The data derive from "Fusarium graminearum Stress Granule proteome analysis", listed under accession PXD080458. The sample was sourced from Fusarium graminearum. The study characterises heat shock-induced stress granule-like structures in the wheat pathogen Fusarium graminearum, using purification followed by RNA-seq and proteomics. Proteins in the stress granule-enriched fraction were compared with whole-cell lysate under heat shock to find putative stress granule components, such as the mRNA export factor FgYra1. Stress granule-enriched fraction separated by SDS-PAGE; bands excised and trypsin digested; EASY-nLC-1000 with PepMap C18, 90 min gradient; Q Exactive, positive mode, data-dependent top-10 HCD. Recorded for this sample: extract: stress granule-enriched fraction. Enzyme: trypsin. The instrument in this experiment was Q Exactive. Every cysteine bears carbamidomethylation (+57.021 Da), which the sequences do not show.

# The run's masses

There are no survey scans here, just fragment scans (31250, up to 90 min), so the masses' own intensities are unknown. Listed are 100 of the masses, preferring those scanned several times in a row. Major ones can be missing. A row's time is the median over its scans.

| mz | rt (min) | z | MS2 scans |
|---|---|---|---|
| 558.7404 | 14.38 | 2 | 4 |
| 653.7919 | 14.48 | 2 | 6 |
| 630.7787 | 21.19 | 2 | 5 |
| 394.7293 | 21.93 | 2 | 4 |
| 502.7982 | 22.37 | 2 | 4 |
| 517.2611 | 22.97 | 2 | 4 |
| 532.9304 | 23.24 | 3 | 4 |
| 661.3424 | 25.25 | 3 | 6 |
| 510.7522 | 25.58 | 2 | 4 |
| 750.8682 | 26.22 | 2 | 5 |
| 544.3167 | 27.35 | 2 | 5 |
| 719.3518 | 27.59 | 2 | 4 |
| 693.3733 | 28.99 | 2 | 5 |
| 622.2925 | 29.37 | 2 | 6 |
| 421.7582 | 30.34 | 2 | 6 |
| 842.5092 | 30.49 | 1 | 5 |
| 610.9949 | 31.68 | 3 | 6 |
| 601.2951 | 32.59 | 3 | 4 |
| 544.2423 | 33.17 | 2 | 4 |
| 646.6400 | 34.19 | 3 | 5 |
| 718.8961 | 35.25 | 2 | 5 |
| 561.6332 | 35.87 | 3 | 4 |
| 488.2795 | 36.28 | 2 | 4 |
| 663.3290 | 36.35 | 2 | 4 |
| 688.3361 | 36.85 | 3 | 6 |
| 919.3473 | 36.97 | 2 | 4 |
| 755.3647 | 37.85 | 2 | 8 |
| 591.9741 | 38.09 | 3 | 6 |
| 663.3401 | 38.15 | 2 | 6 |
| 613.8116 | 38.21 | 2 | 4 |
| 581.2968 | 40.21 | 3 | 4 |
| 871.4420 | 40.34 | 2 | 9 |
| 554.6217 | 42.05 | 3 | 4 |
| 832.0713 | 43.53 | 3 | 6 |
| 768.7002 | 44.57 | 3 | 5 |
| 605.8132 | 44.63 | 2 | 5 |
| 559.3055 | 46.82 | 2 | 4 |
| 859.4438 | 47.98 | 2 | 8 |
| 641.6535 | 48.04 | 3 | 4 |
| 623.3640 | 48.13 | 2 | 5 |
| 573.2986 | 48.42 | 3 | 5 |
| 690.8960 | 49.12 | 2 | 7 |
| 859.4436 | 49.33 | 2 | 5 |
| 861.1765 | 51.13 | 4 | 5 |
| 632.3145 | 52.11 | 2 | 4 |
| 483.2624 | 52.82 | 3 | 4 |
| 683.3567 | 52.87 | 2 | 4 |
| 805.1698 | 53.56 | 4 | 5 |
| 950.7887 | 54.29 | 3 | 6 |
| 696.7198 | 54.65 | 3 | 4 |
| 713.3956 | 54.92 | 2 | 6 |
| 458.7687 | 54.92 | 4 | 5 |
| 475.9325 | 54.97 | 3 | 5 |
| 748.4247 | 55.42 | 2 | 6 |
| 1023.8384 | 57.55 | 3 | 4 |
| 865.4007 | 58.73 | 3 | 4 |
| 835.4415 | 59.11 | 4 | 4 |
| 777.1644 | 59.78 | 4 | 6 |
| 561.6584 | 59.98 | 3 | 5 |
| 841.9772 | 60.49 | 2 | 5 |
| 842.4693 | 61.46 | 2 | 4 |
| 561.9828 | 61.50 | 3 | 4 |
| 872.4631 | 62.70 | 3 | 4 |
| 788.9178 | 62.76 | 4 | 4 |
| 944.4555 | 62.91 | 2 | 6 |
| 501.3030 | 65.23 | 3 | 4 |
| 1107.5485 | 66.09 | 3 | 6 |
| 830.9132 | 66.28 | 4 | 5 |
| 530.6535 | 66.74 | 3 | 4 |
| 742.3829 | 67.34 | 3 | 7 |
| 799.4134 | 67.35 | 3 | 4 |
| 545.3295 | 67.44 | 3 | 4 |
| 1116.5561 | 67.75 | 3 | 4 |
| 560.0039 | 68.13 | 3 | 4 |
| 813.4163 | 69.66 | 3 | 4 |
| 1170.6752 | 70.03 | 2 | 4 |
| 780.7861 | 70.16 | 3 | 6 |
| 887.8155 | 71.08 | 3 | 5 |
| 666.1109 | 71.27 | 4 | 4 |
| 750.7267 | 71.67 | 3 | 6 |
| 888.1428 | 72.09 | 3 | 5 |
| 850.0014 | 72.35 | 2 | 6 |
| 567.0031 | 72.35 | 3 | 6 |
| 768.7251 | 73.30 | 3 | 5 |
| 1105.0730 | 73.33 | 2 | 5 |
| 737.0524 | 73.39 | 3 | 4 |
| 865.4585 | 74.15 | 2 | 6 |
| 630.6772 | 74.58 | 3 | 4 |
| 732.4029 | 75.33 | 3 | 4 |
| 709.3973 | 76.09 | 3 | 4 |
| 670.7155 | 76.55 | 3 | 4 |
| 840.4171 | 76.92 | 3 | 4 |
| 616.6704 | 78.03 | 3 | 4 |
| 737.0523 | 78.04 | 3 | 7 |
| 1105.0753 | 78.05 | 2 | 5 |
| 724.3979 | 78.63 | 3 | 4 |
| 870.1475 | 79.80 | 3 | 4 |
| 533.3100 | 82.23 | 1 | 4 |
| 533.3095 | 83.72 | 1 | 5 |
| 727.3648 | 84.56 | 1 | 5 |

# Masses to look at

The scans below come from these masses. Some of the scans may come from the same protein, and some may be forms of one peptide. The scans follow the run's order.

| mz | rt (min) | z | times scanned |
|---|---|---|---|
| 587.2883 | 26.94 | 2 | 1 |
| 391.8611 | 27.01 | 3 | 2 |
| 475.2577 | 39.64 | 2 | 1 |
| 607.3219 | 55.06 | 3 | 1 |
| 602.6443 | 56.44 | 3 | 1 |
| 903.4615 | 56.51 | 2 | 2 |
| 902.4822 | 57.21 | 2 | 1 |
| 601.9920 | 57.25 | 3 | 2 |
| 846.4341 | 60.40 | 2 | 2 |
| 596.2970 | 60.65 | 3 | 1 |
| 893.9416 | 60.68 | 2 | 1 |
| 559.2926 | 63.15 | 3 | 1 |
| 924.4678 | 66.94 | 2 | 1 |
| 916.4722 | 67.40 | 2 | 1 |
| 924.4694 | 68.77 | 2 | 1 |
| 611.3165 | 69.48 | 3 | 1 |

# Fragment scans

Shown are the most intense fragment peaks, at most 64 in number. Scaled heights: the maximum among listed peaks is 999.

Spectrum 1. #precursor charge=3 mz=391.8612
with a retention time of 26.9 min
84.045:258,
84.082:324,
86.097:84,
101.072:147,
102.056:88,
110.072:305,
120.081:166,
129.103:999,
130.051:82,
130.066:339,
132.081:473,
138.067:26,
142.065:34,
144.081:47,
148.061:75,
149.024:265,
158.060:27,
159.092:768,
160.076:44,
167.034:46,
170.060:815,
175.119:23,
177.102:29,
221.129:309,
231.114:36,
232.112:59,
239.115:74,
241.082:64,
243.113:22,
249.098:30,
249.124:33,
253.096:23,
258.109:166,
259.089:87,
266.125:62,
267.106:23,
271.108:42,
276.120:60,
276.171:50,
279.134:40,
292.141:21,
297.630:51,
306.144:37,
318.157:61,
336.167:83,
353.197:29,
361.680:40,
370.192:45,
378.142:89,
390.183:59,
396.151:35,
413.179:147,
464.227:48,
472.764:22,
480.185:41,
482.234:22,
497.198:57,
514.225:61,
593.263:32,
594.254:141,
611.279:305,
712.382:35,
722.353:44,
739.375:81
Annotation: y1 (148.061); y2 (276.120); y3 (413.179); y4 (514.225); y5 (611.279); y5^2 (306.144); y6 (739.375); y6^2 (370.192); y1-H2O (130.051); y2-H2O (258.109); y3-NH3 (396.151); y4-NH3 (497.198); y5-NH3 (594.254); y5-NH3^2 (297.630); y6-NH3 (722.353); y6-NH3^2 (361.680); internal-PTH-H2O (318.157); internal-PTH (336.167); internal-PTHQ (464.227); imm. E-H2O (84.045); imm. K-NH3 (84.082); imm. Q (101.072); imm. E (102.056); imm. H (110.072); imm. F (120.081); imm. W (159.092)
Proposed peptide: WTFKPTHQE
Reliability: secure, 99%
Next best: none
Source protein: Cytochrome c peroxidase, mitochondrial (CCP1, Q4ING3, Gibberella zeae)

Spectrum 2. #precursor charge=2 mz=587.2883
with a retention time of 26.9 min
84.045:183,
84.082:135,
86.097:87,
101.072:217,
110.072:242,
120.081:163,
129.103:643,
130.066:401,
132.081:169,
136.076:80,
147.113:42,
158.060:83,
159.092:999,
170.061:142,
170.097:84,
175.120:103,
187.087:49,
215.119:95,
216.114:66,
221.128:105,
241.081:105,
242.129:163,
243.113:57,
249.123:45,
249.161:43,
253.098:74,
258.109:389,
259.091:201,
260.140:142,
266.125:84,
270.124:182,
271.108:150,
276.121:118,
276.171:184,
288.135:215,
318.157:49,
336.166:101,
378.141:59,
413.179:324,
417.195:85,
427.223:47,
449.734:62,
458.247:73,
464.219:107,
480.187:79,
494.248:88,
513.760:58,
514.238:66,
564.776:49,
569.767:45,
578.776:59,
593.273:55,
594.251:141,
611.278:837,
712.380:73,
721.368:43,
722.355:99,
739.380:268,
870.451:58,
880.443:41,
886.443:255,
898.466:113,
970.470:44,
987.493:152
Same neutral mass as scan 1, in a different charge state and at about the same time. The peaks in common include scan 1's y2, y3, y5 and y6.
Annotation: y2 (276.121); y3 (413.179); y5 (611.278); y6 (739.380); y7 (886.443); y8 (987.493); y8^2 (494.248); b2 (288.135); b7 (898.466); b7^2 (449.734); b8^2 (513.760); y2-H2O (258.109); y2-NH3 (259.091); y5-H2O (593.273); y5-NH3 (594.251); y6-H2O (721.368); y6-NH3 (722.355); y8-NH3 (970.470); b2-H2O (270.124); b3-H2O (417.195); b7-H2O (880.443); a2 (260.140); precursor-NH3^2 (578.776); internal-TF-CO (221.128); internal-TF (249.123); internal-HQ (266.125); internal-FK (276.171); internal-PTH-H2O (318.157); internal-PTH (336.166); imm. E-H2O (84.045); imm. K-NH3 (84.082); imm. Q (101.072); imm. H (110.072); imm. F (120.081); imm. W (159.092)
Proposed peptide: WTFKPTHQE
Reliability: secure, 99%
Next best: none
Source protein: Cytochrome c peroxidase, mitochondrial (CCP1, Q4ING3, Gibberella zeae)

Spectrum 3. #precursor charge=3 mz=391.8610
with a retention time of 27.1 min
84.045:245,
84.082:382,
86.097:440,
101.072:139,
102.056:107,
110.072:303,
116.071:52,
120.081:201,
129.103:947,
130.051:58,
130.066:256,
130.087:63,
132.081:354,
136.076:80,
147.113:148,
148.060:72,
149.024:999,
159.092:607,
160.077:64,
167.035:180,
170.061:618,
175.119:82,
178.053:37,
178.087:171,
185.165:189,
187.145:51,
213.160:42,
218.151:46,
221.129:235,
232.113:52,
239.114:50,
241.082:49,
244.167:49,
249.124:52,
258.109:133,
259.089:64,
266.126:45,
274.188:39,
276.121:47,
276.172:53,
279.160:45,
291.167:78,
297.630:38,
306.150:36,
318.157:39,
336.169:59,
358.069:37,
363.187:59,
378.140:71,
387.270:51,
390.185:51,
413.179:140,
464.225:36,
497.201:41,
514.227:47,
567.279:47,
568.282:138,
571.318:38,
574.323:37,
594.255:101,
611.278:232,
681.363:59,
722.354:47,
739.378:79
The same precursor as scan 1 and at about the same time. The peaks in common include scan 1's y1, y2, y3, y4, y5 and y6.
Annotation: y1 (148.060); y2 (276.121); y3 (413.179); y4 (514.227); y5 (611.278); y6 (739.378); y1-H2O (130.051); y2-H2O (258.109); y2-NH3 (259.089); y4-NH3 (497.201); y5-NH3 (594.255); y5-NH3^2 (297.630); y6-NH3 (722.354); internal-PTH-H2O (318.157); internal-PTH (336.169); internal-PTHQ (464.225); imm. E-H2O (84.045); imm. K-NH3 (84.082); imm. Q (101.072); imm. E (102.056); imm. H (110.072); imm. F (120.081); imm. W (159.092)
Proposed peptide: WTFKPTHQE
Reliability: secure, 99%
Next best: none
Source protein: Cytochrome c peroxidase, mitochondrial (CCP1, Q4ING3, Gibberella zeae)

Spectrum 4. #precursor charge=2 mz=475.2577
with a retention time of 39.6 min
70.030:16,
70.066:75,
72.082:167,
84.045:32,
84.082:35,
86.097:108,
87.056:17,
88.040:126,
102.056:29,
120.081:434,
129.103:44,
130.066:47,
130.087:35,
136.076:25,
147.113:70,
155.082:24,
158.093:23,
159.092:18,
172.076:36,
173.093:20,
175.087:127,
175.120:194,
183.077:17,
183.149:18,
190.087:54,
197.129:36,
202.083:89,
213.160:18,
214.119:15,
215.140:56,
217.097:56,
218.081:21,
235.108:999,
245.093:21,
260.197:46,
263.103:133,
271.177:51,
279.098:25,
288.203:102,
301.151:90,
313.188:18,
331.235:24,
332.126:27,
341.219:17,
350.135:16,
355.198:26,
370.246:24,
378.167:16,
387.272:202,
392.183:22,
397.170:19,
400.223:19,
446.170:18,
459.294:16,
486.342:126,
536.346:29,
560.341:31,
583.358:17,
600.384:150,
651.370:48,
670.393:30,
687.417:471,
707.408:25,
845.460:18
Annotation: y1 (175.120); y2 (288.203); y3 (387.272); y4 (486.342); y5 (600.384); y6 (687.417); b2 (263.103); b3 (350.135); y1-NH3 (158.093); y2-NH3 (271.177); y3-NH3 (370.246); y5-NH3 (583.358); y6-NH3 (670.393); b2-H2O (245.093); b3-H2O (332.126); b4-H2O (446.170); a1 (88.040); a2 (235.108); internal-SN (202.083); internal-VL (213.160); internal-NV (214.119); internal-SNV (301.151); internal-NVV (313.188); internal-SNVV (400.223); imm. V (72.082); imm. L/I (86.097); imm. N (87.056); imm. F (120.081)
Proposed peptide: DFSNVVLR
Reliability: secure, 99%
Next best: none
Source protein: Cytochrome c peroxidase, mitochondrial (CCP1, Q4ING3, Gibberella zeae)

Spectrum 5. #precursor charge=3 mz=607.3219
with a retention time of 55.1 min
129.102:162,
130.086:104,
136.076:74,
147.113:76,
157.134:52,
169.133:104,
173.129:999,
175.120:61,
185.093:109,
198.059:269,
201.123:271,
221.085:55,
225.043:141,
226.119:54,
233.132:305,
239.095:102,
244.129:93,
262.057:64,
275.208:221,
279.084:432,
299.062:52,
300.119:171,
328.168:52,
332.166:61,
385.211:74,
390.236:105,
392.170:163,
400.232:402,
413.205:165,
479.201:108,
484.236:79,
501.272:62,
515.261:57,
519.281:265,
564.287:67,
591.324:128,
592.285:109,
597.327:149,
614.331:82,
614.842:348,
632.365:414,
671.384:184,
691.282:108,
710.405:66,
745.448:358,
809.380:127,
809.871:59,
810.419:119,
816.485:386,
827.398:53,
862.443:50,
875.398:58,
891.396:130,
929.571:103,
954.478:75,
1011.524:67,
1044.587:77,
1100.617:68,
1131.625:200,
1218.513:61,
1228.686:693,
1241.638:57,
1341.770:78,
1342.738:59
Annotation: y1 (147.113); y2 (275.208); y3 (390.236); y4 (519.281); y5 (632.365); y6 (745.448); y7 (816.485); y8 (929.571); y9 (1044.587); y10 (1131.625); y11 (1228.686); y11^2 (614.842); y12 (1341.770); y12^2 (671.384); y14^2 (810.419); b2 (201.123); b3 (332.166); b4 (479.201); b5 (592.285); b8 (891.396); y1-H2O (129.102); y1-NH3 (130.086); y4-H2O (501.272); y7-NH3^2 (400.232); b8-CH4SO (827.398); b10-CH4SO (1011.524); a2 (173.129); a5 (564.287); internal-PS (185.093); internal-DK (244.129); internal-MM[Oxidation] (279.084); internal-PSD (300.119); internal-LMM[Oxidation] (392.170); internal-LPSD (413.205); internal-PSDIAL (597.327)
Proposed peptide: SLMM[Oxidation]LPSDIALIEDKK
Reliability: probable, 95%
Next best: none
Source protein: Cytochrome c peroxidase, mitochondrial (CCP1, Q4ING3, Gibberella zeae)

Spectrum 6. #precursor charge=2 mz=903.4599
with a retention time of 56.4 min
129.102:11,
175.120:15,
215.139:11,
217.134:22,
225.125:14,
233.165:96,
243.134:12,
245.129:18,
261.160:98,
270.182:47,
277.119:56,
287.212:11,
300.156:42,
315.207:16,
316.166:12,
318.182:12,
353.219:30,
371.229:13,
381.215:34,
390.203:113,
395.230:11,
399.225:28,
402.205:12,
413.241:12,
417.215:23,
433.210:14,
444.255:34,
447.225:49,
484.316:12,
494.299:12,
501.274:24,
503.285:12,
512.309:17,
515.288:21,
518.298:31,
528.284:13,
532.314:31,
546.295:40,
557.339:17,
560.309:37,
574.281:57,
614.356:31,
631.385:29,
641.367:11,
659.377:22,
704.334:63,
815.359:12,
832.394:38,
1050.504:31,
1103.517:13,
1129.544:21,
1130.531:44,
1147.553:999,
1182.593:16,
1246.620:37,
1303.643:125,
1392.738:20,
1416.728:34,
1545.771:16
Annotation: y1 (175.120); y6 (704.334); y7 (832.394); y9 (1050.504); y10 (1147.553); y10^2 (574.281); y11 (1246.620); y12 (1303.643); y13 (1416.728); y14 (1545.771); b2 (261.160); b3 (390.203); b4 (503.285); b5 (560.309); b6 (659.377); y7-NH3 (815.359); y10-H2O (1129.544); y10-NH3 (1130.531); b6-H2O (641.367); a2 (233.165); a5 (532.314); a6 (631.385); internal-EL-CO (215.139); internal-PF-CO (217.134); internal-EL-H2O (225.125); internal-EL (243.134); internal-PF (245.129); internal-LGV (270.182); internal-FE (277.119); internal-ELG (300.156); internal-PFA (316.166); internal-ELGV (399.225); internal-FELG (447.225)
Proposed peptide: LFELGVPFAQGTENQR
Reliability: secure, 99%
Next best: none
Source protein: Cytochrome c peroxidase, mitochondrial (CCP1, Q4ING3, Gibberella zeae)

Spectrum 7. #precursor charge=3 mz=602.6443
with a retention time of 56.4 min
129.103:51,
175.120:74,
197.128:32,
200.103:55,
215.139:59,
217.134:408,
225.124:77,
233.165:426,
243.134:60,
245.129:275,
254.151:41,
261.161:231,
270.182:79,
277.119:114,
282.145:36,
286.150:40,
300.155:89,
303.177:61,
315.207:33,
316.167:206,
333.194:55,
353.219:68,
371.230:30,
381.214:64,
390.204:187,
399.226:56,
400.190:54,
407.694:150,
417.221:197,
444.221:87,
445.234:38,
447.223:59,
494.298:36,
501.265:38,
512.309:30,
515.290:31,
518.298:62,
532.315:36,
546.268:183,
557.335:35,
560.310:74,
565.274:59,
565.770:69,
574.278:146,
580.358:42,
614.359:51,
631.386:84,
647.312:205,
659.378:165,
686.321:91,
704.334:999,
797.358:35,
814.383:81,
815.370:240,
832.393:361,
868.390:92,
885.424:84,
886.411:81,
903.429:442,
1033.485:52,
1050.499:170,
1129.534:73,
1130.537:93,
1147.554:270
Same neutral mass as scan 6, in a different charge state and at about the same time. Shared peaks include that scan's b5, b6, y1, y6, y7, y9, y10 and y10^2.
Annotation: y1 (175.120); y2 (303.177); y3 (417.221); y4 (546.268); y5 (647.312); y6 (704.334); y7 (832.393); y8 (903.429); y9 (1050.499); y10 (1147.554); y10^2 (574.278); b2 (261.161); b3 (390.204); b5 (560.310); b6 (659.378); y2-NH3 (286.150); y6-H2O (686.321); y7-H2O (814.383); y7-NH3 (815.370); y7-H2O^2 (407.694); y8-H2O (885.424); y8-NH3 (886.411); y10-H2O (1129.534); y10-H2O^2 (565.274); y10-NH3^2 (565.770); a2 (233.165); a5 (532.315); a6 (631.386); internal-VP (197.128); internal-AQ (200.103); internal-EL-CO (215.139); internal-PF-CO (217.134); internal-EL-H2O (225.124); internal-EL (243.134); internal-PF (245.129); internal-GVP (254.151); internal-LGV (270.182); internal-FE (277.119); internal-ELG-H2O (282.145); internal-ELG (300.155); internal-PFA (316.167); internal-ELGV (399.226); internal-FELG (447.223); y10-H2O 13C (1130.537)
Proposed peptide: LFELGVPFAQGTENQR
Reliability: secure, 99%
Next best: none
Source protein: Cytochrome c peroxidase, mitochondrial (CCP1, Q4ING3, Gibberella zeae)

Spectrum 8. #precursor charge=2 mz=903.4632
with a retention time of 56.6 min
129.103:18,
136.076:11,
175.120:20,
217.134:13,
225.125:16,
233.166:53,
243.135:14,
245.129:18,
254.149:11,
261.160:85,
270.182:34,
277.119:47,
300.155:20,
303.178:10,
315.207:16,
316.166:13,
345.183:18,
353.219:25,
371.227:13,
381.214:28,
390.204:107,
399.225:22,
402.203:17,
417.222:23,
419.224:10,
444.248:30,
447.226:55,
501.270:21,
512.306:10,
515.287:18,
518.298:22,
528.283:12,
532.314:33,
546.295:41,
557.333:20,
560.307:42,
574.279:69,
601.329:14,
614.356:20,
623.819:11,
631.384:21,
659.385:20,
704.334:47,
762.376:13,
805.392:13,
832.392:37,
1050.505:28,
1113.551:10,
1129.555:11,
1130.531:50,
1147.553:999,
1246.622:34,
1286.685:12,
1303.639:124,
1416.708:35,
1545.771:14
Same neutral mass as scan 7, in a different charge state and at about the same time. The peaks in common include scan 7's y1, y2, y3, y6, y7, y9, y10 and y10^2.
Annotation: y1 (175.120); y2 (303.178); y3 (417.222); y6 (704.334); y7 (832.392); y9 (1050.505); y10 (1147.553); y10^2 (574.279); y11 (1246.622); y11^2 (623.819); y12 (1303.639); y14 (1545.771); b2 (261.160); b3 (390.204); b5 (560.307); b6 (659.385); y10-H2O (1129.555); y10-NH3 (1130.531); a2 (233.166); a5 (532.314); a6 (631.384); internal-PF-CO (217.134); internal-EL-H2O (225.125); internal-EL (243.135); internal-PF (245.129); internal-GVP (254.149); internal-LGV (270.182); internal-FE (277.119); internal-ELG (300.155); internal-PFA (316.166); internal-ELGV (399.225); internal-FELG (447.226)
Proposed peptide: LFELGVPFAQGTENQR
Reliability: secure, 99%
Next best: none
Source protein: Cytochrome c peroxidase, mitochondrial (CCP1, Q4ING3, Gibberella zeae)

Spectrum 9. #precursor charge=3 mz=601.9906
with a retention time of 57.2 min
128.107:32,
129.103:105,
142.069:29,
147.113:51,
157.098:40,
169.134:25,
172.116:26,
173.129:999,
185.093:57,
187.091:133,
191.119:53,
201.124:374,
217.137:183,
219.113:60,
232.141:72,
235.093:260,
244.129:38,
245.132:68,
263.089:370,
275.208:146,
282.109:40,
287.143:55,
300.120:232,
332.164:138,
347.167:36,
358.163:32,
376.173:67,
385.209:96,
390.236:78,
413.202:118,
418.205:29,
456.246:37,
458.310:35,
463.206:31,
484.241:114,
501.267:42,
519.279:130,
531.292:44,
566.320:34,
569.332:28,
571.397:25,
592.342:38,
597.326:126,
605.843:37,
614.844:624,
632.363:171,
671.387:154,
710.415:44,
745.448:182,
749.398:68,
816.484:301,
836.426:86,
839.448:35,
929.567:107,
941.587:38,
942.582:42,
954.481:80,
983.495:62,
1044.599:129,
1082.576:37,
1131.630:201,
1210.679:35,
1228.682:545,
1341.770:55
Against scan 5, the neutral mass is about 15.99 Da lighter. The peaks in common include that scan's y7, y8, y9, y10, y11, y11^2, y12 and y12^2. Moved by the same mass: that scan's b4 to 463.206.
Annotation: y1 (147.113); y2 (275.208); y3 (390.236); y4 (519.279); y5 (632.363); y6 (745.448); y7 (816.484); y8 (929.567); y9 (1044.599); y10 (1131.630); y10^2 (566.320); y11 (1228.682); y11^2 (614.844); y12 (1341.770); y12^2 (671.387); b2 (201.124); b3 (332.164); b4 (463.206); y1-H2O (129.103); y4-H2O (501.267); y11-H2O (1210.679); y11-H2O^2 (605.843); a2 (173.129); internal-PS-CO (157.098); internal-PS (185.093); internal-LM-CO (217.137); internal-MM-CO (235.093); internal-DK (244.129); internal-LM (245.132); internal-MM (263.089); internal-PSD-H2O (282.109); internal-PSD (300.120); internal-IED (358.163); internal-LMM (376.173); internal-LPSD (413.202); internal-PSDIA (484.241); internal-PSDIAL (597.326)
Proposed peptide: SLMMLPSDIALIEDKK
Reliability: secure, 99%
Next best: none
Source protein: Cytochrome c peroxidase, mitochondrial (CCP1, Q4ING3, Gibberella zeae)

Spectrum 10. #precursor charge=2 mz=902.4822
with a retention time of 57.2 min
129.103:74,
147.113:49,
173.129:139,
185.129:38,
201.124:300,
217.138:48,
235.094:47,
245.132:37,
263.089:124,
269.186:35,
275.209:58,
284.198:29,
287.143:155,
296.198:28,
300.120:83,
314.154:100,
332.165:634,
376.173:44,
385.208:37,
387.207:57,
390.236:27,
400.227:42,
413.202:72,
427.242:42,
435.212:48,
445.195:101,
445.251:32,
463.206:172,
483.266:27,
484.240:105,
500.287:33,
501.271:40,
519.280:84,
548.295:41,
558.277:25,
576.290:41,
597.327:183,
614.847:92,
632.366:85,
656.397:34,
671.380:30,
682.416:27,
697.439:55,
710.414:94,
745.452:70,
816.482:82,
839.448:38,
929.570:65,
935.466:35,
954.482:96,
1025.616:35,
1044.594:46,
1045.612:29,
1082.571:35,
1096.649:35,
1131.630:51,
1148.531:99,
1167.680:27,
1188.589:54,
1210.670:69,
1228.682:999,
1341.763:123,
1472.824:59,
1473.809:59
Same neutral mass as scan 9, at another charge and at about the same time. Shared peaks include scan 9's y7, y8, y9, y10, y11, y11^2, y12 and y12^2.
Annotation: y1 (147.113); y2 (275.209); y3 (390.236); y4 (519.280); y5 (632.366); y6 (745.452); y7 (816.482); y8 (929.570); y9 (1044.594); y10 (1131.630); y11 (1228.682); y11^2 (614.847); y12 (1341.763); y12^2 (671.380); y13 (1472.824); b2 (201.124); b3 (332.165); b4 (463.206); b5 (576.290); y1-H2O (129.103); y4-H2O (501.271); y11-H2O (1210.670); b3-H2O (314.154); b4-H2O (445.195); b5-H2O (558.277); a2 (173.129); a4 (435.212); a5 (548.295); internal-IA (185.129); internal-LM-CO (217.138); internal-MM-CO (235.094); internal-LM (245.132); internal-MM (263.089); internal-PSD (300.120); internal-LMM (376.173); internal-LPSD (413.202); internal-PSDIA (484.240); internal-PSDIAL (597.327)
Proposed peptide: SLMMLPSDIALIEDKK
Reliability: secure, 99%
Next best: none
Source protein: Cytochrome c peroxidase, mitochondrial (CCP1, Q4ING3, Gibberella zeae)

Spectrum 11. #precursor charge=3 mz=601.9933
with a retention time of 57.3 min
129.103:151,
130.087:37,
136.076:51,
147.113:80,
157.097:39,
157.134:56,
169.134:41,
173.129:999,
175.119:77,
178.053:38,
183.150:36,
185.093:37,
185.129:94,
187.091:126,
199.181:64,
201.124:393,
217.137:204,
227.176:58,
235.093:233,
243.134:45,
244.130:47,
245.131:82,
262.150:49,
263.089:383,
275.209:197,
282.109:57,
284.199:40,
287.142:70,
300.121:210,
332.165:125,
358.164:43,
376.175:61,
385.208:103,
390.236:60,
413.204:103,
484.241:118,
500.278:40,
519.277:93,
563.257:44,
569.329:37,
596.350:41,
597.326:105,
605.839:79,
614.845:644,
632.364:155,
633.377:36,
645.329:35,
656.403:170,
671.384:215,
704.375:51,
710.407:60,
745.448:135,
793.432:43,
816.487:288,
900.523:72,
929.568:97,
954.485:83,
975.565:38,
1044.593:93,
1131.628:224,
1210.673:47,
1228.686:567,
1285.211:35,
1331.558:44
Same precursor as scan 9 and at about the same time. The peaks in common include that scan's y6, y7, y8, y9, y10, y11, y11^2 and y12^2.
Annotation: y1 (147.113); y2 (275.209); y3 (390.236); y4 (519.277); y5 (632.364); y6 (745.448); y7 (816.487); y8 (929.568); y9 (1044.593); y10 (1131.628); y11 (1228.686); y11^2 (614.845); y12^2 (671.384); b2 (201.124); b3 (332.165); y1-H2O (129.103); y1-NH3 (130.087); y11-H2O (1210.673); y11-H2O^2 (605.839); a2 (173.129); internal-PS-CO (157.097); internal-IA-CO (157.134); internal-PS (185.093); internal-IA (185.129); internal-LI-CO (199.181); internal-LM-CO (217.137); internal-LI (227.176); internal-MM-CO (235.093); internal-IE (243.134); internal-DK (244.130); internal-LM (245.131); internal-MM (263.089); internal-PSD-H2O (282.109); internal-PSD (300.121); internal-IED (358.164); internal-LMM (376.175); internal-LPSD (413.204); internal-PSDIA (484.241); internal-PSDIAL (597.326)
Proposed peptide: SLMMLPSDIALIEDKK
Reliability: secure, 99%
Next best: none
Source protein: Cytochrome c peroxidase, mitochondrial (CCP1, Q4ING3, Gibberella zeae)

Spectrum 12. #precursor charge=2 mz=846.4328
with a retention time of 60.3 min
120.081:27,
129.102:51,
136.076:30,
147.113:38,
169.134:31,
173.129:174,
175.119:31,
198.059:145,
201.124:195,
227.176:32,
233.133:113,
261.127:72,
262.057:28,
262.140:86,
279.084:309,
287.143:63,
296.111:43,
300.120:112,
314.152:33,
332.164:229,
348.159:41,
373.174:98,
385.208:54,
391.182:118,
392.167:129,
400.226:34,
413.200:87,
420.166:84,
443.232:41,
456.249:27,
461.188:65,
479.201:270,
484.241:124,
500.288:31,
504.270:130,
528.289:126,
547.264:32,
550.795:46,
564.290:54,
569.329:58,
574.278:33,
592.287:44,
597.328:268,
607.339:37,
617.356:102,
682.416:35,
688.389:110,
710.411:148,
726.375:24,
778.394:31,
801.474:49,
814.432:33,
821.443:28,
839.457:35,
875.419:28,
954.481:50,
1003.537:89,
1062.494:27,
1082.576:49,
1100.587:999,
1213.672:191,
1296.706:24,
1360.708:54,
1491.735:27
Against scan 5, this peptide measures about 128.09 Da lighter. Recurring here: scan 5's b2, b3, b4, b5 and y1. Shifted by that mass: scan 5's y3 to 262.140 (y2 here), y4 to 391.182 (y3 here), y5 to 504.270 (y4 here), y6 to 617.356 (y5 here), y7 to 688.389 (y6 here).
Annotation: y1 (147.113); y2 (262.140); y3 (391.182); y4 (504.270); y5 (617.356); y6 (688.389); y7 (801.474); y9 (1003.537); y10 (1100.587); y10^2 (550.795); y11 (1213.672); y11^2 (607.339); y12 (1360.708); y13 (1491.735); b2 (201.124); b3 (332.164); b4 (479.201); b5 (592.287); y1-H2O (129.102); y3-H2O (373.174); y10-H2O (1082.576); y12-CH4SO (1296.706); b3-H2O (314.152); b4-H2O (461.188); b5-CH4SO (528.289); b5-H2O (574.278); a2 (173.129); a5 (564.290); precursor-CH4SO^2 (814.432); internal-LI (227.176); internal-M[Oxidation]L-CO (233.133); internal-M[Oxidation]L (261.127); internal-MM[Oxidation] (279.084); internal-PSD (300.120); internal-LMM[Oxidation] (392.167); internal-PSDIA (484.241); internal-PSDIAL (597.328)
Proposed peptide: SLMM[Oxidation]LPSDIALIEDK
Reliability: secure, 99%
Next best: none
Source protein: Cytochrome c peroxidase, mitochondrial (CCP1, Q4ING3, Gibberella zeae)

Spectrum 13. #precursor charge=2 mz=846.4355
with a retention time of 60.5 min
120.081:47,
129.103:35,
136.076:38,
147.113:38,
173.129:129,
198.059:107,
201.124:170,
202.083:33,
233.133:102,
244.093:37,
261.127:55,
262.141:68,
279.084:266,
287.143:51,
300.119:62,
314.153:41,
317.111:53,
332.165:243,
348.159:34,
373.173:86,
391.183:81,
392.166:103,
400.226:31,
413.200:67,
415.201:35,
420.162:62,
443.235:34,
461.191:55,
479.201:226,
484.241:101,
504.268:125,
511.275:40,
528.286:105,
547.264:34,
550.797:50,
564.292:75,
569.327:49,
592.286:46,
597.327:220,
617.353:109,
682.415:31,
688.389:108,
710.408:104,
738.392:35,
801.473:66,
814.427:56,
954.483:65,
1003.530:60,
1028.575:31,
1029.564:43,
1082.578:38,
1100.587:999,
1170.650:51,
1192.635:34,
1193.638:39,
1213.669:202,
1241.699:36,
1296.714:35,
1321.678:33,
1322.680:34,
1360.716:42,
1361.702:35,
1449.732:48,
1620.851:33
The same precursor as scan 12 and at about the same time. Recurring here: that scan's y5, y6, y7, y9, y10, y10^2, y11 and y12.
Annotation: y1 (147.113); y2 (262.141); y3 (391.183); y4 (504.268); y5 (617.353); y6 (688.389); y7 (801.473); y9 (1003.530); y10 (1100.587); y10^2 (550.797); y11 (1213.669); y12 (1360.716); b2 (201.124); b3 (332.165); b4 (479.201); b5 (592.286); y1-H2O (129.103); y3-H2O (373.173); y10-H2O (1082.578); y12-CH4SO (1296.714); b3-H2O (314.153); b4-CH4SO (415.201); b4-H2O (461.191); b5-CH4SO (528.286); a2 (173.129); a5 (564.292); internal-M[Oxidation]L-CO (233.133); internal-M[Oxidation]L (261.127); internal-MM[Oxidation] (279.084); internal-PSD (300.119); internal-LMM[Oxidation] (392.166); internal-PSDIA (484.241); internal-PSDIAL (597.327)
Proposed peptide: SLMM[Oxidation]LPSDIALIEDK
Reliability: secure, 99%
Next best: none
Source protein: Cytochrome c peroxidase, mitochondrial (CCP1, Q4ING3, Gibberella zeae)

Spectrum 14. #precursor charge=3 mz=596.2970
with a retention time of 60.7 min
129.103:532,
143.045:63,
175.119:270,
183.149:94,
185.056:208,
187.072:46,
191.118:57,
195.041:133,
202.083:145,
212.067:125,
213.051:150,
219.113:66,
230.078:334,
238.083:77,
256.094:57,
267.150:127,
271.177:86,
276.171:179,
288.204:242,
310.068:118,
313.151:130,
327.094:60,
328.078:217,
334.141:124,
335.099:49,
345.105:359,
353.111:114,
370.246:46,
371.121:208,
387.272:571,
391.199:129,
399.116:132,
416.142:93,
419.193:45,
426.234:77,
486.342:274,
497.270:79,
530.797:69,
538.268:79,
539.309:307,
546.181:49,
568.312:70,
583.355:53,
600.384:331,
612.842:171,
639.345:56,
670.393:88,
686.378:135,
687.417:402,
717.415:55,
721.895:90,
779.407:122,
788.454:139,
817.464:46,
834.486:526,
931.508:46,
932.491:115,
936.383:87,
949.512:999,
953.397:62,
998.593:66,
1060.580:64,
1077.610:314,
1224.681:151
Compared with scan 4, this peptide measures about 837.37 Da heavier. The peaks in common include scan 4's y1, y2, y3, y4, y5 and y6.
Annotation: y1 (175.119); y2 (288.204); y3 (387.272); y4 (486.342); y5 (600.384); y6 (687.417); y7 (834.486); y8 (949.512); y9 (1077.610); y9^2 (539.309); y10 (1224.681); y10^2 (612.842); y11^2 (686.378); y12^2 (721.895); y13^2 (779.407); b2 (230.078); b3 (345.105); b4 (416.142); b8 (953.397); y2-NH3 (271.177); y3-NH3 (370.246); y5-NH3 (583.355); y6-NH3 (670.393); y7-NH3 (817.464); y8-H2O (931.508); y8-NH3 (932.491); y9-NH3 (1060.580); y9-NH3^2 (530.797); b2-H2O (212.067); b2-NH3 (213.051); b3-H2O (327.094); b3-NH3 (328.078); b4-NH3 (399.116); b5-NH3 (546.181); b8-NH3 (936.383); a2 (202.083); internal-DA (187.072); internal-AF-CO (191.118); internal-AF (219.113); internal-FK (276.171); internal-DAF (334.141); internal-FKD (391.199); internal-FFKD (538.268)
Proposed peptide: DNDAFFKDFSNVVLR
Reliability: secure, 99%
Next best: none
Source protein: Cytochrome c peroxidase, mitochondrial (CCP1, Q4ING3, Gibberella zeae)

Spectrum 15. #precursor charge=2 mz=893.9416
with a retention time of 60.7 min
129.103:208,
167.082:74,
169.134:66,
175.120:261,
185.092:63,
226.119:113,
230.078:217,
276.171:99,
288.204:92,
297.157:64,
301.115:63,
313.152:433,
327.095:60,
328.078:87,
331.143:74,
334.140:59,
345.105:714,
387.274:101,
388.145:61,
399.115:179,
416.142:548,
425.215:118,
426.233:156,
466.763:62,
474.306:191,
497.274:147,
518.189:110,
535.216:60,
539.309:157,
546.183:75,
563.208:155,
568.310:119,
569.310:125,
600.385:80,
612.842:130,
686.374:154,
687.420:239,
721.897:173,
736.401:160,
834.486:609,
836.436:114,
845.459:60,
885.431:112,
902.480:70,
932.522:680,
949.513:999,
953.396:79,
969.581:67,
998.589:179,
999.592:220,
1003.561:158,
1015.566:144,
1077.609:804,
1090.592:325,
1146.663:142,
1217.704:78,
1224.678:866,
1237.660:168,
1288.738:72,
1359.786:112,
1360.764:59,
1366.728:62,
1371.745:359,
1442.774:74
Same neutral mass as scan 14, at another charge and at about the same time. Shared peaks include scan 14's y7, y8, y9, y9^2, y10, y10^2, y11^2 and y12^2.
Annotation: y1 (175.120); y2 (288.204); y3 (387.274); y5 (600.385); y6 (687.420); y7 (834.486); y8 (949.513); y9 (1077.609); y9^2 (539.309); y10 (1224.678); y10^2 (612.842); y11 (1371.745); y11^2 (686.374); y12 (1442.774); y12^2 (721.897); y14^2 (836.436); b2 (230.078); b3 (345.105); b4 (416.142); b5 (563.208); b8 (953.396); b3-H2O (327.095); b3-NH3 (328.078); b4-NH3 (399.115); b5-NH3 (546.183); a4 (388.145); a5 (535.216); precursor-NH3^2 (885.431); internal-FK (276.171); internal-NDA (301.115); internal-DAF (334.140)
Proposed peptide: DNDAFFKDFSNVVLR
Reliability: secure, 99%
Next best: none
Source protein: Cytochrome c peroxidase, mitochondrial (CCP1, Q4ING3, Gibberella zeae)
Likely interfering peptide: SKGTVVCIGLPAGAQFSAPVFDTVVR (3+), giving y4 (474.306); y6 (736.401); b8 (845.459); b9 (902.480); y8 (932.522); y9 (1003.561); b10 (1015.566); y10 (1090.592); y11 (1237.660)

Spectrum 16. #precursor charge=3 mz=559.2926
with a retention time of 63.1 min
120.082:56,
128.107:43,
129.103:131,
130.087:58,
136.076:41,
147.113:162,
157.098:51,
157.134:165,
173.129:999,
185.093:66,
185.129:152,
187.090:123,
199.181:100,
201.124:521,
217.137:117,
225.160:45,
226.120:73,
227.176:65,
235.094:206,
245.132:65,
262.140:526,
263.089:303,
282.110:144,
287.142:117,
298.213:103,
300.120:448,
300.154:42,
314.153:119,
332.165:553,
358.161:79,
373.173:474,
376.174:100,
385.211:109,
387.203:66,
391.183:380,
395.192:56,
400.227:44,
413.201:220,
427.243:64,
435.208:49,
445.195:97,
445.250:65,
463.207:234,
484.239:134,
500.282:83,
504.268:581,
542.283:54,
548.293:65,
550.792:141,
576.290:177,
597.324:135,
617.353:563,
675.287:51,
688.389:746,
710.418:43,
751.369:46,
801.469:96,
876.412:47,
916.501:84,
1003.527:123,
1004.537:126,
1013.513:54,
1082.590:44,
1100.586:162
Relative to scan 12, the neutral mass is about 16.00 Da lighter. Shared peaks include that scan's y3, y4, y5, y6, y7, y9, y10 and y10^2. Shifted by that mass: scan 12's b4 to 463.207, b5 to 576.290.
Annotation: y1 (147.113); y2 (262.140); y3 (391.183); y4 (504.268); y5 (617.353); y6 (688.389); y7 (801.469); y8 (916.501); y9 (1003.527); y10 (1100.586); y10^2 (550.792); b2 (201.124); b3 (332.165); b4 (463.207); b5 (576.290); y1-H2O (129.103); y1-NH3 (130.087); y3-H2O (373.173); y3-H2O^2 (187.090); y10-NH3^2 (542.283); b3-H2O (314.153); b4-H2O (445.195); a2 (173.129); a4 (435.208); a5 (548.293); internal-PS-CO (157.098); internal-IA-CO (157.134); internal-PS (185.093); internal-IA (185.129); internal-LI-CO (199.181); internal-LM-CO (217.137); internal-LI (227.176); internal-MM-CO (235.094); internal-LM (245.132); internal-MM (263.089); internal-PSD-H2O (282.110); internal-IAL (298.213); internal-PSD (300.120); internal-DIA (300.154); internal-IED (358.161); internal-LMM (376.174); internal-LPSD (413.201); internal-PSDIA (484.239); internal-PSDIAL (597.324); y9 13C (1004.537)
Proposed peptide: SLMMLPSDIALIEDK
Reliability: secure, 99%
Next best: none
Source protein: Cytochrome c peroxidase, mitochondrial (CCP1, Q4ING3, Gibberella zeae)

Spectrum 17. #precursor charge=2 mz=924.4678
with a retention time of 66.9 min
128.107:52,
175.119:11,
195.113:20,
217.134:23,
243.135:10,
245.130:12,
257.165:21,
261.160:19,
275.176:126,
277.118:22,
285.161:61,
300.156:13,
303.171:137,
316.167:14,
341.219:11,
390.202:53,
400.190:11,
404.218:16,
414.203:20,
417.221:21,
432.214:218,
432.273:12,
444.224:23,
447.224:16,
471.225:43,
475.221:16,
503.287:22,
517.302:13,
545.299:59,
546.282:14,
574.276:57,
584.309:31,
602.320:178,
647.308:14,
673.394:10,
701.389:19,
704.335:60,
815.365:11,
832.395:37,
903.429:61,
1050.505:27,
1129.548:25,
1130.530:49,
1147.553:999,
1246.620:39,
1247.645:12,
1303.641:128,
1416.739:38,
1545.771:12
Compared with scan 8, this peptide measures about 42.01 Da heavier. Recurring here: scan 8's y3, y6, y7, y9, y10, y10^2, y11 and y12. Moved by the same mass: scan 8's b2 to 303.171, b3 to 432.214, b5 to 602.320, b6 to 701.389.
Annotation: y1 (175.119); y3 (417.221); y5 (647.308); y6 (704.335); y7 (832.395); y8 (903.429); y9 (1050.505); y10 (1147.553); y10^2 (574.276); y11 (1246.620); y12 (1303.641); y13 (1416.739); b2 (303.171); b3 (432.214); b4 (545.299); b5 (602.320); b6 (701.389); b14 (1545.771); y3-NH3 (400.190); y7-NH3 (815.365); y10-H2O (1129.548); y10-NH3 (1130.530); b2-H2O (285.161); b3-H2O (414.203); b5-H2O (584.309); a1 (128.107); a2 (275.176); a3 (404.218); a4 (517.302); a6 (673.394); internal-PF-CO (217.134); internal-EL (243.135); internal-PF (245.130); internal-FE (277.118); internal-ELG (300.156); internal-PFA (316.167); internal-FEL (390.202); internal-PFAQ (444.224); internal-FELG (447.224)
Proposed peptide: [Acetyl]-LFELGVPFAQGTENQR
Reliability: favoured, 80%
Next best: another sequence or form (outside chance, 20%)
Source protein: Cytochrome c peroxidase, mitochondrial (CCP1, Q4ING3, Gibberella zeae), if the peptide is right

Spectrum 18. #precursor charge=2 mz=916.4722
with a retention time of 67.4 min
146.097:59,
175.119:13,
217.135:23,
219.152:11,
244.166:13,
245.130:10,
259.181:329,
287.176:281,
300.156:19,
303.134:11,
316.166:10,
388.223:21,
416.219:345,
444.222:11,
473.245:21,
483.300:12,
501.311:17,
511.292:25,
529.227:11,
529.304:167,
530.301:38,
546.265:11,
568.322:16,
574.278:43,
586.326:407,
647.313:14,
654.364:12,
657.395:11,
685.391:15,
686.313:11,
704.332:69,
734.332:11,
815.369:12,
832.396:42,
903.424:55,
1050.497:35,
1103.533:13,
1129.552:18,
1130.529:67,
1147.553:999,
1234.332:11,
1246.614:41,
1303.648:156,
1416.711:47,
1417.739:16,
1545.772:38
Relative to scan 8, the neutral mass is about 26.02 Da heavier. Shared peaks include that scan's y6, y7, y9, y10, y10^2, y11, y12 and y14. Shifted by that mass: scan 8's b2 to 287.176, b3 to 416.219, b5 to 586.326, b6 to 685.391.
Annotation: y1 (175.119); y4 (546.265); y5 (647.313); y6 (704.332); y7 (832.396); y8 (903.424); y9 (1050.497); y10 (1147.553); y10^2 (574.278); y11 (1246.614); y12 (1303.648); y13 (1416.711); y14 (1545.772); b2 (287.176); b3 (416.219); b4 (529.304); b5 (586.326); b6 (685.391); y7-NH3 (815.369); y10-H2O (1129.552); y10-NH3 (1130.529); b4-H2O (511.292); b5-H2O (568.322); a2 (259.181); a3 (388.223); a4 (501.311); a6 (657.395); internal-PF-CO (217.135); internal-PF (245.130); internal-ELG (300.156); internal-PFA (316.166); internal-PFAQ (444.222)
Proposed peptide: [Delta:H(2)C(2)]-LFELGVPFAQGTENQR
Reliability: probable, 85%
Next best: another sequence or form (outside chance, 15%)
Source protein: Cytochrome c peroxidase, mitochondrial (CCP1, Q4ING3, Gibberella zeae)

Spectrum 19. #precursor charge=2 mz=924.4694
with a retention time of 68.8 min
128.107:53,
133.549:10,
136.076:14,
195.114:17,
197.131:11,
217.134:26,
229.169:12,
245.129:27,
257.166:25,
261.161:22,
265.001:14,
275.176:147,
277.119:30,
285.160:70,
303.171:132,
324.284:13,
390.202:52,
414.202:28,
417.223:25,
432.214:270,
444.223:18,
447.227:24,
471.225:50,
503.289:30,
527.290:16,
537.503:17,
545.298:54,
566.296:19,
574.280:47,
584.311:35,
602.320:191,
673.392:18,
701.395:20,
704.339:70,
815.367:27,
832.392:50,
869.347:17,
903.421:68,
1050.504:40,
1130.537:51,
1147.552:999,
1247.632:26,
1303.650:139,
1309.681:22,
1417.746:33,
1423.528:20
Against scan 8, the neutral mass is about 42.01 Da heavier. The peaks in common include scan 8's y3, y6, y7, y9, y10, y10^2 and y12. Moved by the same mass: scan 8's b2 to 303.171, b3 to 432.214, b5 to 602.320, b6 to 701.395.
Annotation: y3 (417.223); y6 (704.339); y7 (832.392); y8 (903.421); y9 (1050.504); y10 (1147.552); y10^2 (574.280); y12 (1303.650); b2 (303.171); b3 (432.214); b4 (545.298); b5 (602.320); b6 (701.395); y7-NH3 (815.367); y10-NH3 (1130.537); b2-H2O (285.160); b3-H2O (414.202); b4-H2O (527.290); b5-H2O (584.311); a1 (128.107); a2 (275.176); a6 (673.392); internal-VP (197.131); internal-PF-CO (217.134); internal-PF (245.129); internal-FE (277.119); internal-FEL (390.202); internal-PFAQ (444.223); internal-FELG (447.227)
Proposed peptide: [Acetyl]-LFELGVPFAQGTENQR
Reliability: favoured, 80%
Next best: another sequence or form (outside chance, 20%)
Source protein: Cytochrome c peroxidase, mitochondrial (CCP1, Q4ING3, Gibberella zeae), if the peptide is right

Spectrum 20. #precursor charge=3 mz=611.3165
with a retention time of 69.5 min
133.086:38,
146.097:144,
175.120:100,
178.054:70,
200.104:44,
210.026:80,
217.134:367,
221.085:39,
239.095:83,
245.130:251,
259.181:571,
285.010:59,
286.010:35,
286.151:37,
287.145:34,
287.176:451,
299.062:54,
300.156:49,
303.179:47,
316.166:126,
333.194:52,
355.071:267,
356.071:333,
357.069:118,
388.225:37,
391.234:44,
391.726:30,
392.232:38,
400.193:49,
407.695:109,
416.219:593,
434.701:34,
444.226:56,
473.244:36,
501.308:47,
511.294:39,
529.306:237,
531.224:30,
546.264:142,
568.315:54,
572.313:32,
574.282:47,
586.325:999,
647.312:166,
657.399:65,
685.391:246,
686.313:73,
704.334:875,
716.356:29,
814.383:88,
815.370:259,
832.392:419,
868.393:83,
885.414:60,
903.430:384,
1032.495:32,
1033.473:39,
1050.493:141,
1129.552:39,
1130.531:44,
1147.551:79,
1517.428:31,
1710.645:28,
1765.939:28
The same neutral mass as scan 18, in a different charge state, but 2 min later. The peaks in common include that scan's y4, y5, y6, y7, y8, y9, y10 and y10^2.
Annotation: y1 (175.120); y2 (303.179); y4 (546.264); y5 (647.312); y6 (704.334); y7 (832.392); y8 (903.430); y9 (1050.493); y10 (1147.551); y10^2 (574.282); b2 (287.176); b3 (416.219); b4 (529.306); b5 (586.325); b6 (685.391); y2-NH3 (286.151); y3-NH3 (400.193); y7-H2O (814.383); y7-NH3 (815.370); y7-H2O^2 (407.695); y8-H2O (885.414); y9-H2O (1032.495); y9-NH3 (1033.473); y10-NH3 (1130.531); b4-H2O (511.294); b5-H2O (568.315); a2 (259.181); a3 (388.225); a4 (501.308); a6 (657.399); internal-AQ (200.104); internal-PF-CO (217.134); internal-PF (245.130); internal-ELG (300.156); internal-PFA (316.166); internal-PFAQ (444.226)
Proposed peptide: [Delta:H(2)C(2)]-LFELGVPFAQGTENQR
Reliability: probable, 90%
Next best: none
Source protein: Cytochrome c peroxidase, mitochondrial (CCP1, Q4ING3, Gibberella zeae)

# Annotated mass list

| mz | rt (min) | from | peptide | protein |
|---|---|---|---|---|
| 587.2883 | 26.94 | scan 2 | WTFKPTHQE | CCP1 |
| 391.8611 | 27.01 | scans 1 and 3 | WTFKPTHQE | CCP1 |
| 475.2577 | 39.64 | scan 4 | DFSNVVLR | CCP1 |
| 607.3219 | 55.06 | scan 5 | SLMM[Oxidation]LPSDIALIEDKK | CCP1 |
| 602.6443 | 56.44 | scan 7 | LFELGVPFAQGTENQR | CCP1 |
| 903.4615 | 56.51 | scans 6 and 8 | LFELGVPFAQGTENQR | CCP1 |
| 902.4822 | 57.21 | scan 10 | SLMMLPSDIALIEDKK | CCP1 |
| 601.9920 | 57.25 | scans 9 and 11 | SLMMLPSDIALIEDKK | CCP1 |
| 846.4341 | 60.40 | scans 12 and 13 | SLMM[Oxidation]LPSDIALIEDK | CCP1 |
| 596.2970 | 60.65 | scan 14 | DNDAFFKDFSNVVLR | CCP1 |
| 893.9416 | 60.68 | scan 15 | DNDAFFKDFSNVVLR | CCP1 |
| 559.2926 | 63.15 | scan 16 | SLMMLPSDIALIEDK | CCP1 |
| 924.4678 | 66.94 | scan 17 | [Acetyl]-LFELGVPFAQGTENQR (uncertain) | CCP1, if the peptide is right |
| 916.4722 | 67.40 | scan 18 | [Delta:H(2)C(2)]-LFELGVPFAQGTENQR | CCP1 |
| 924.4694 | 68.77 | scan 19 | [Acetyl]-LFELGVPFAQGTENQR (uncertain) | CCP1, if the peptide is right |
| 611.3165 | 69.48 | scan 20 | [Delta:H(2)C(2)]-LFELGVPFAQGTENQR | CCP1 |

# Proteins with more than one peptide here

- Scans 1, 2, 3, 4, 5, 6, 7, 8, 9, 10, 11, 12, 13, 14, 15, 16, 18 and 20: 6 peptides of Cytochrome c peroxidase, mitochondrial (CCP1, Q4ING3, Gibberella zeae). These scans cover residues 293-308 and 319-358 of its 358 residues. Scans 17 and 19 may belong here too.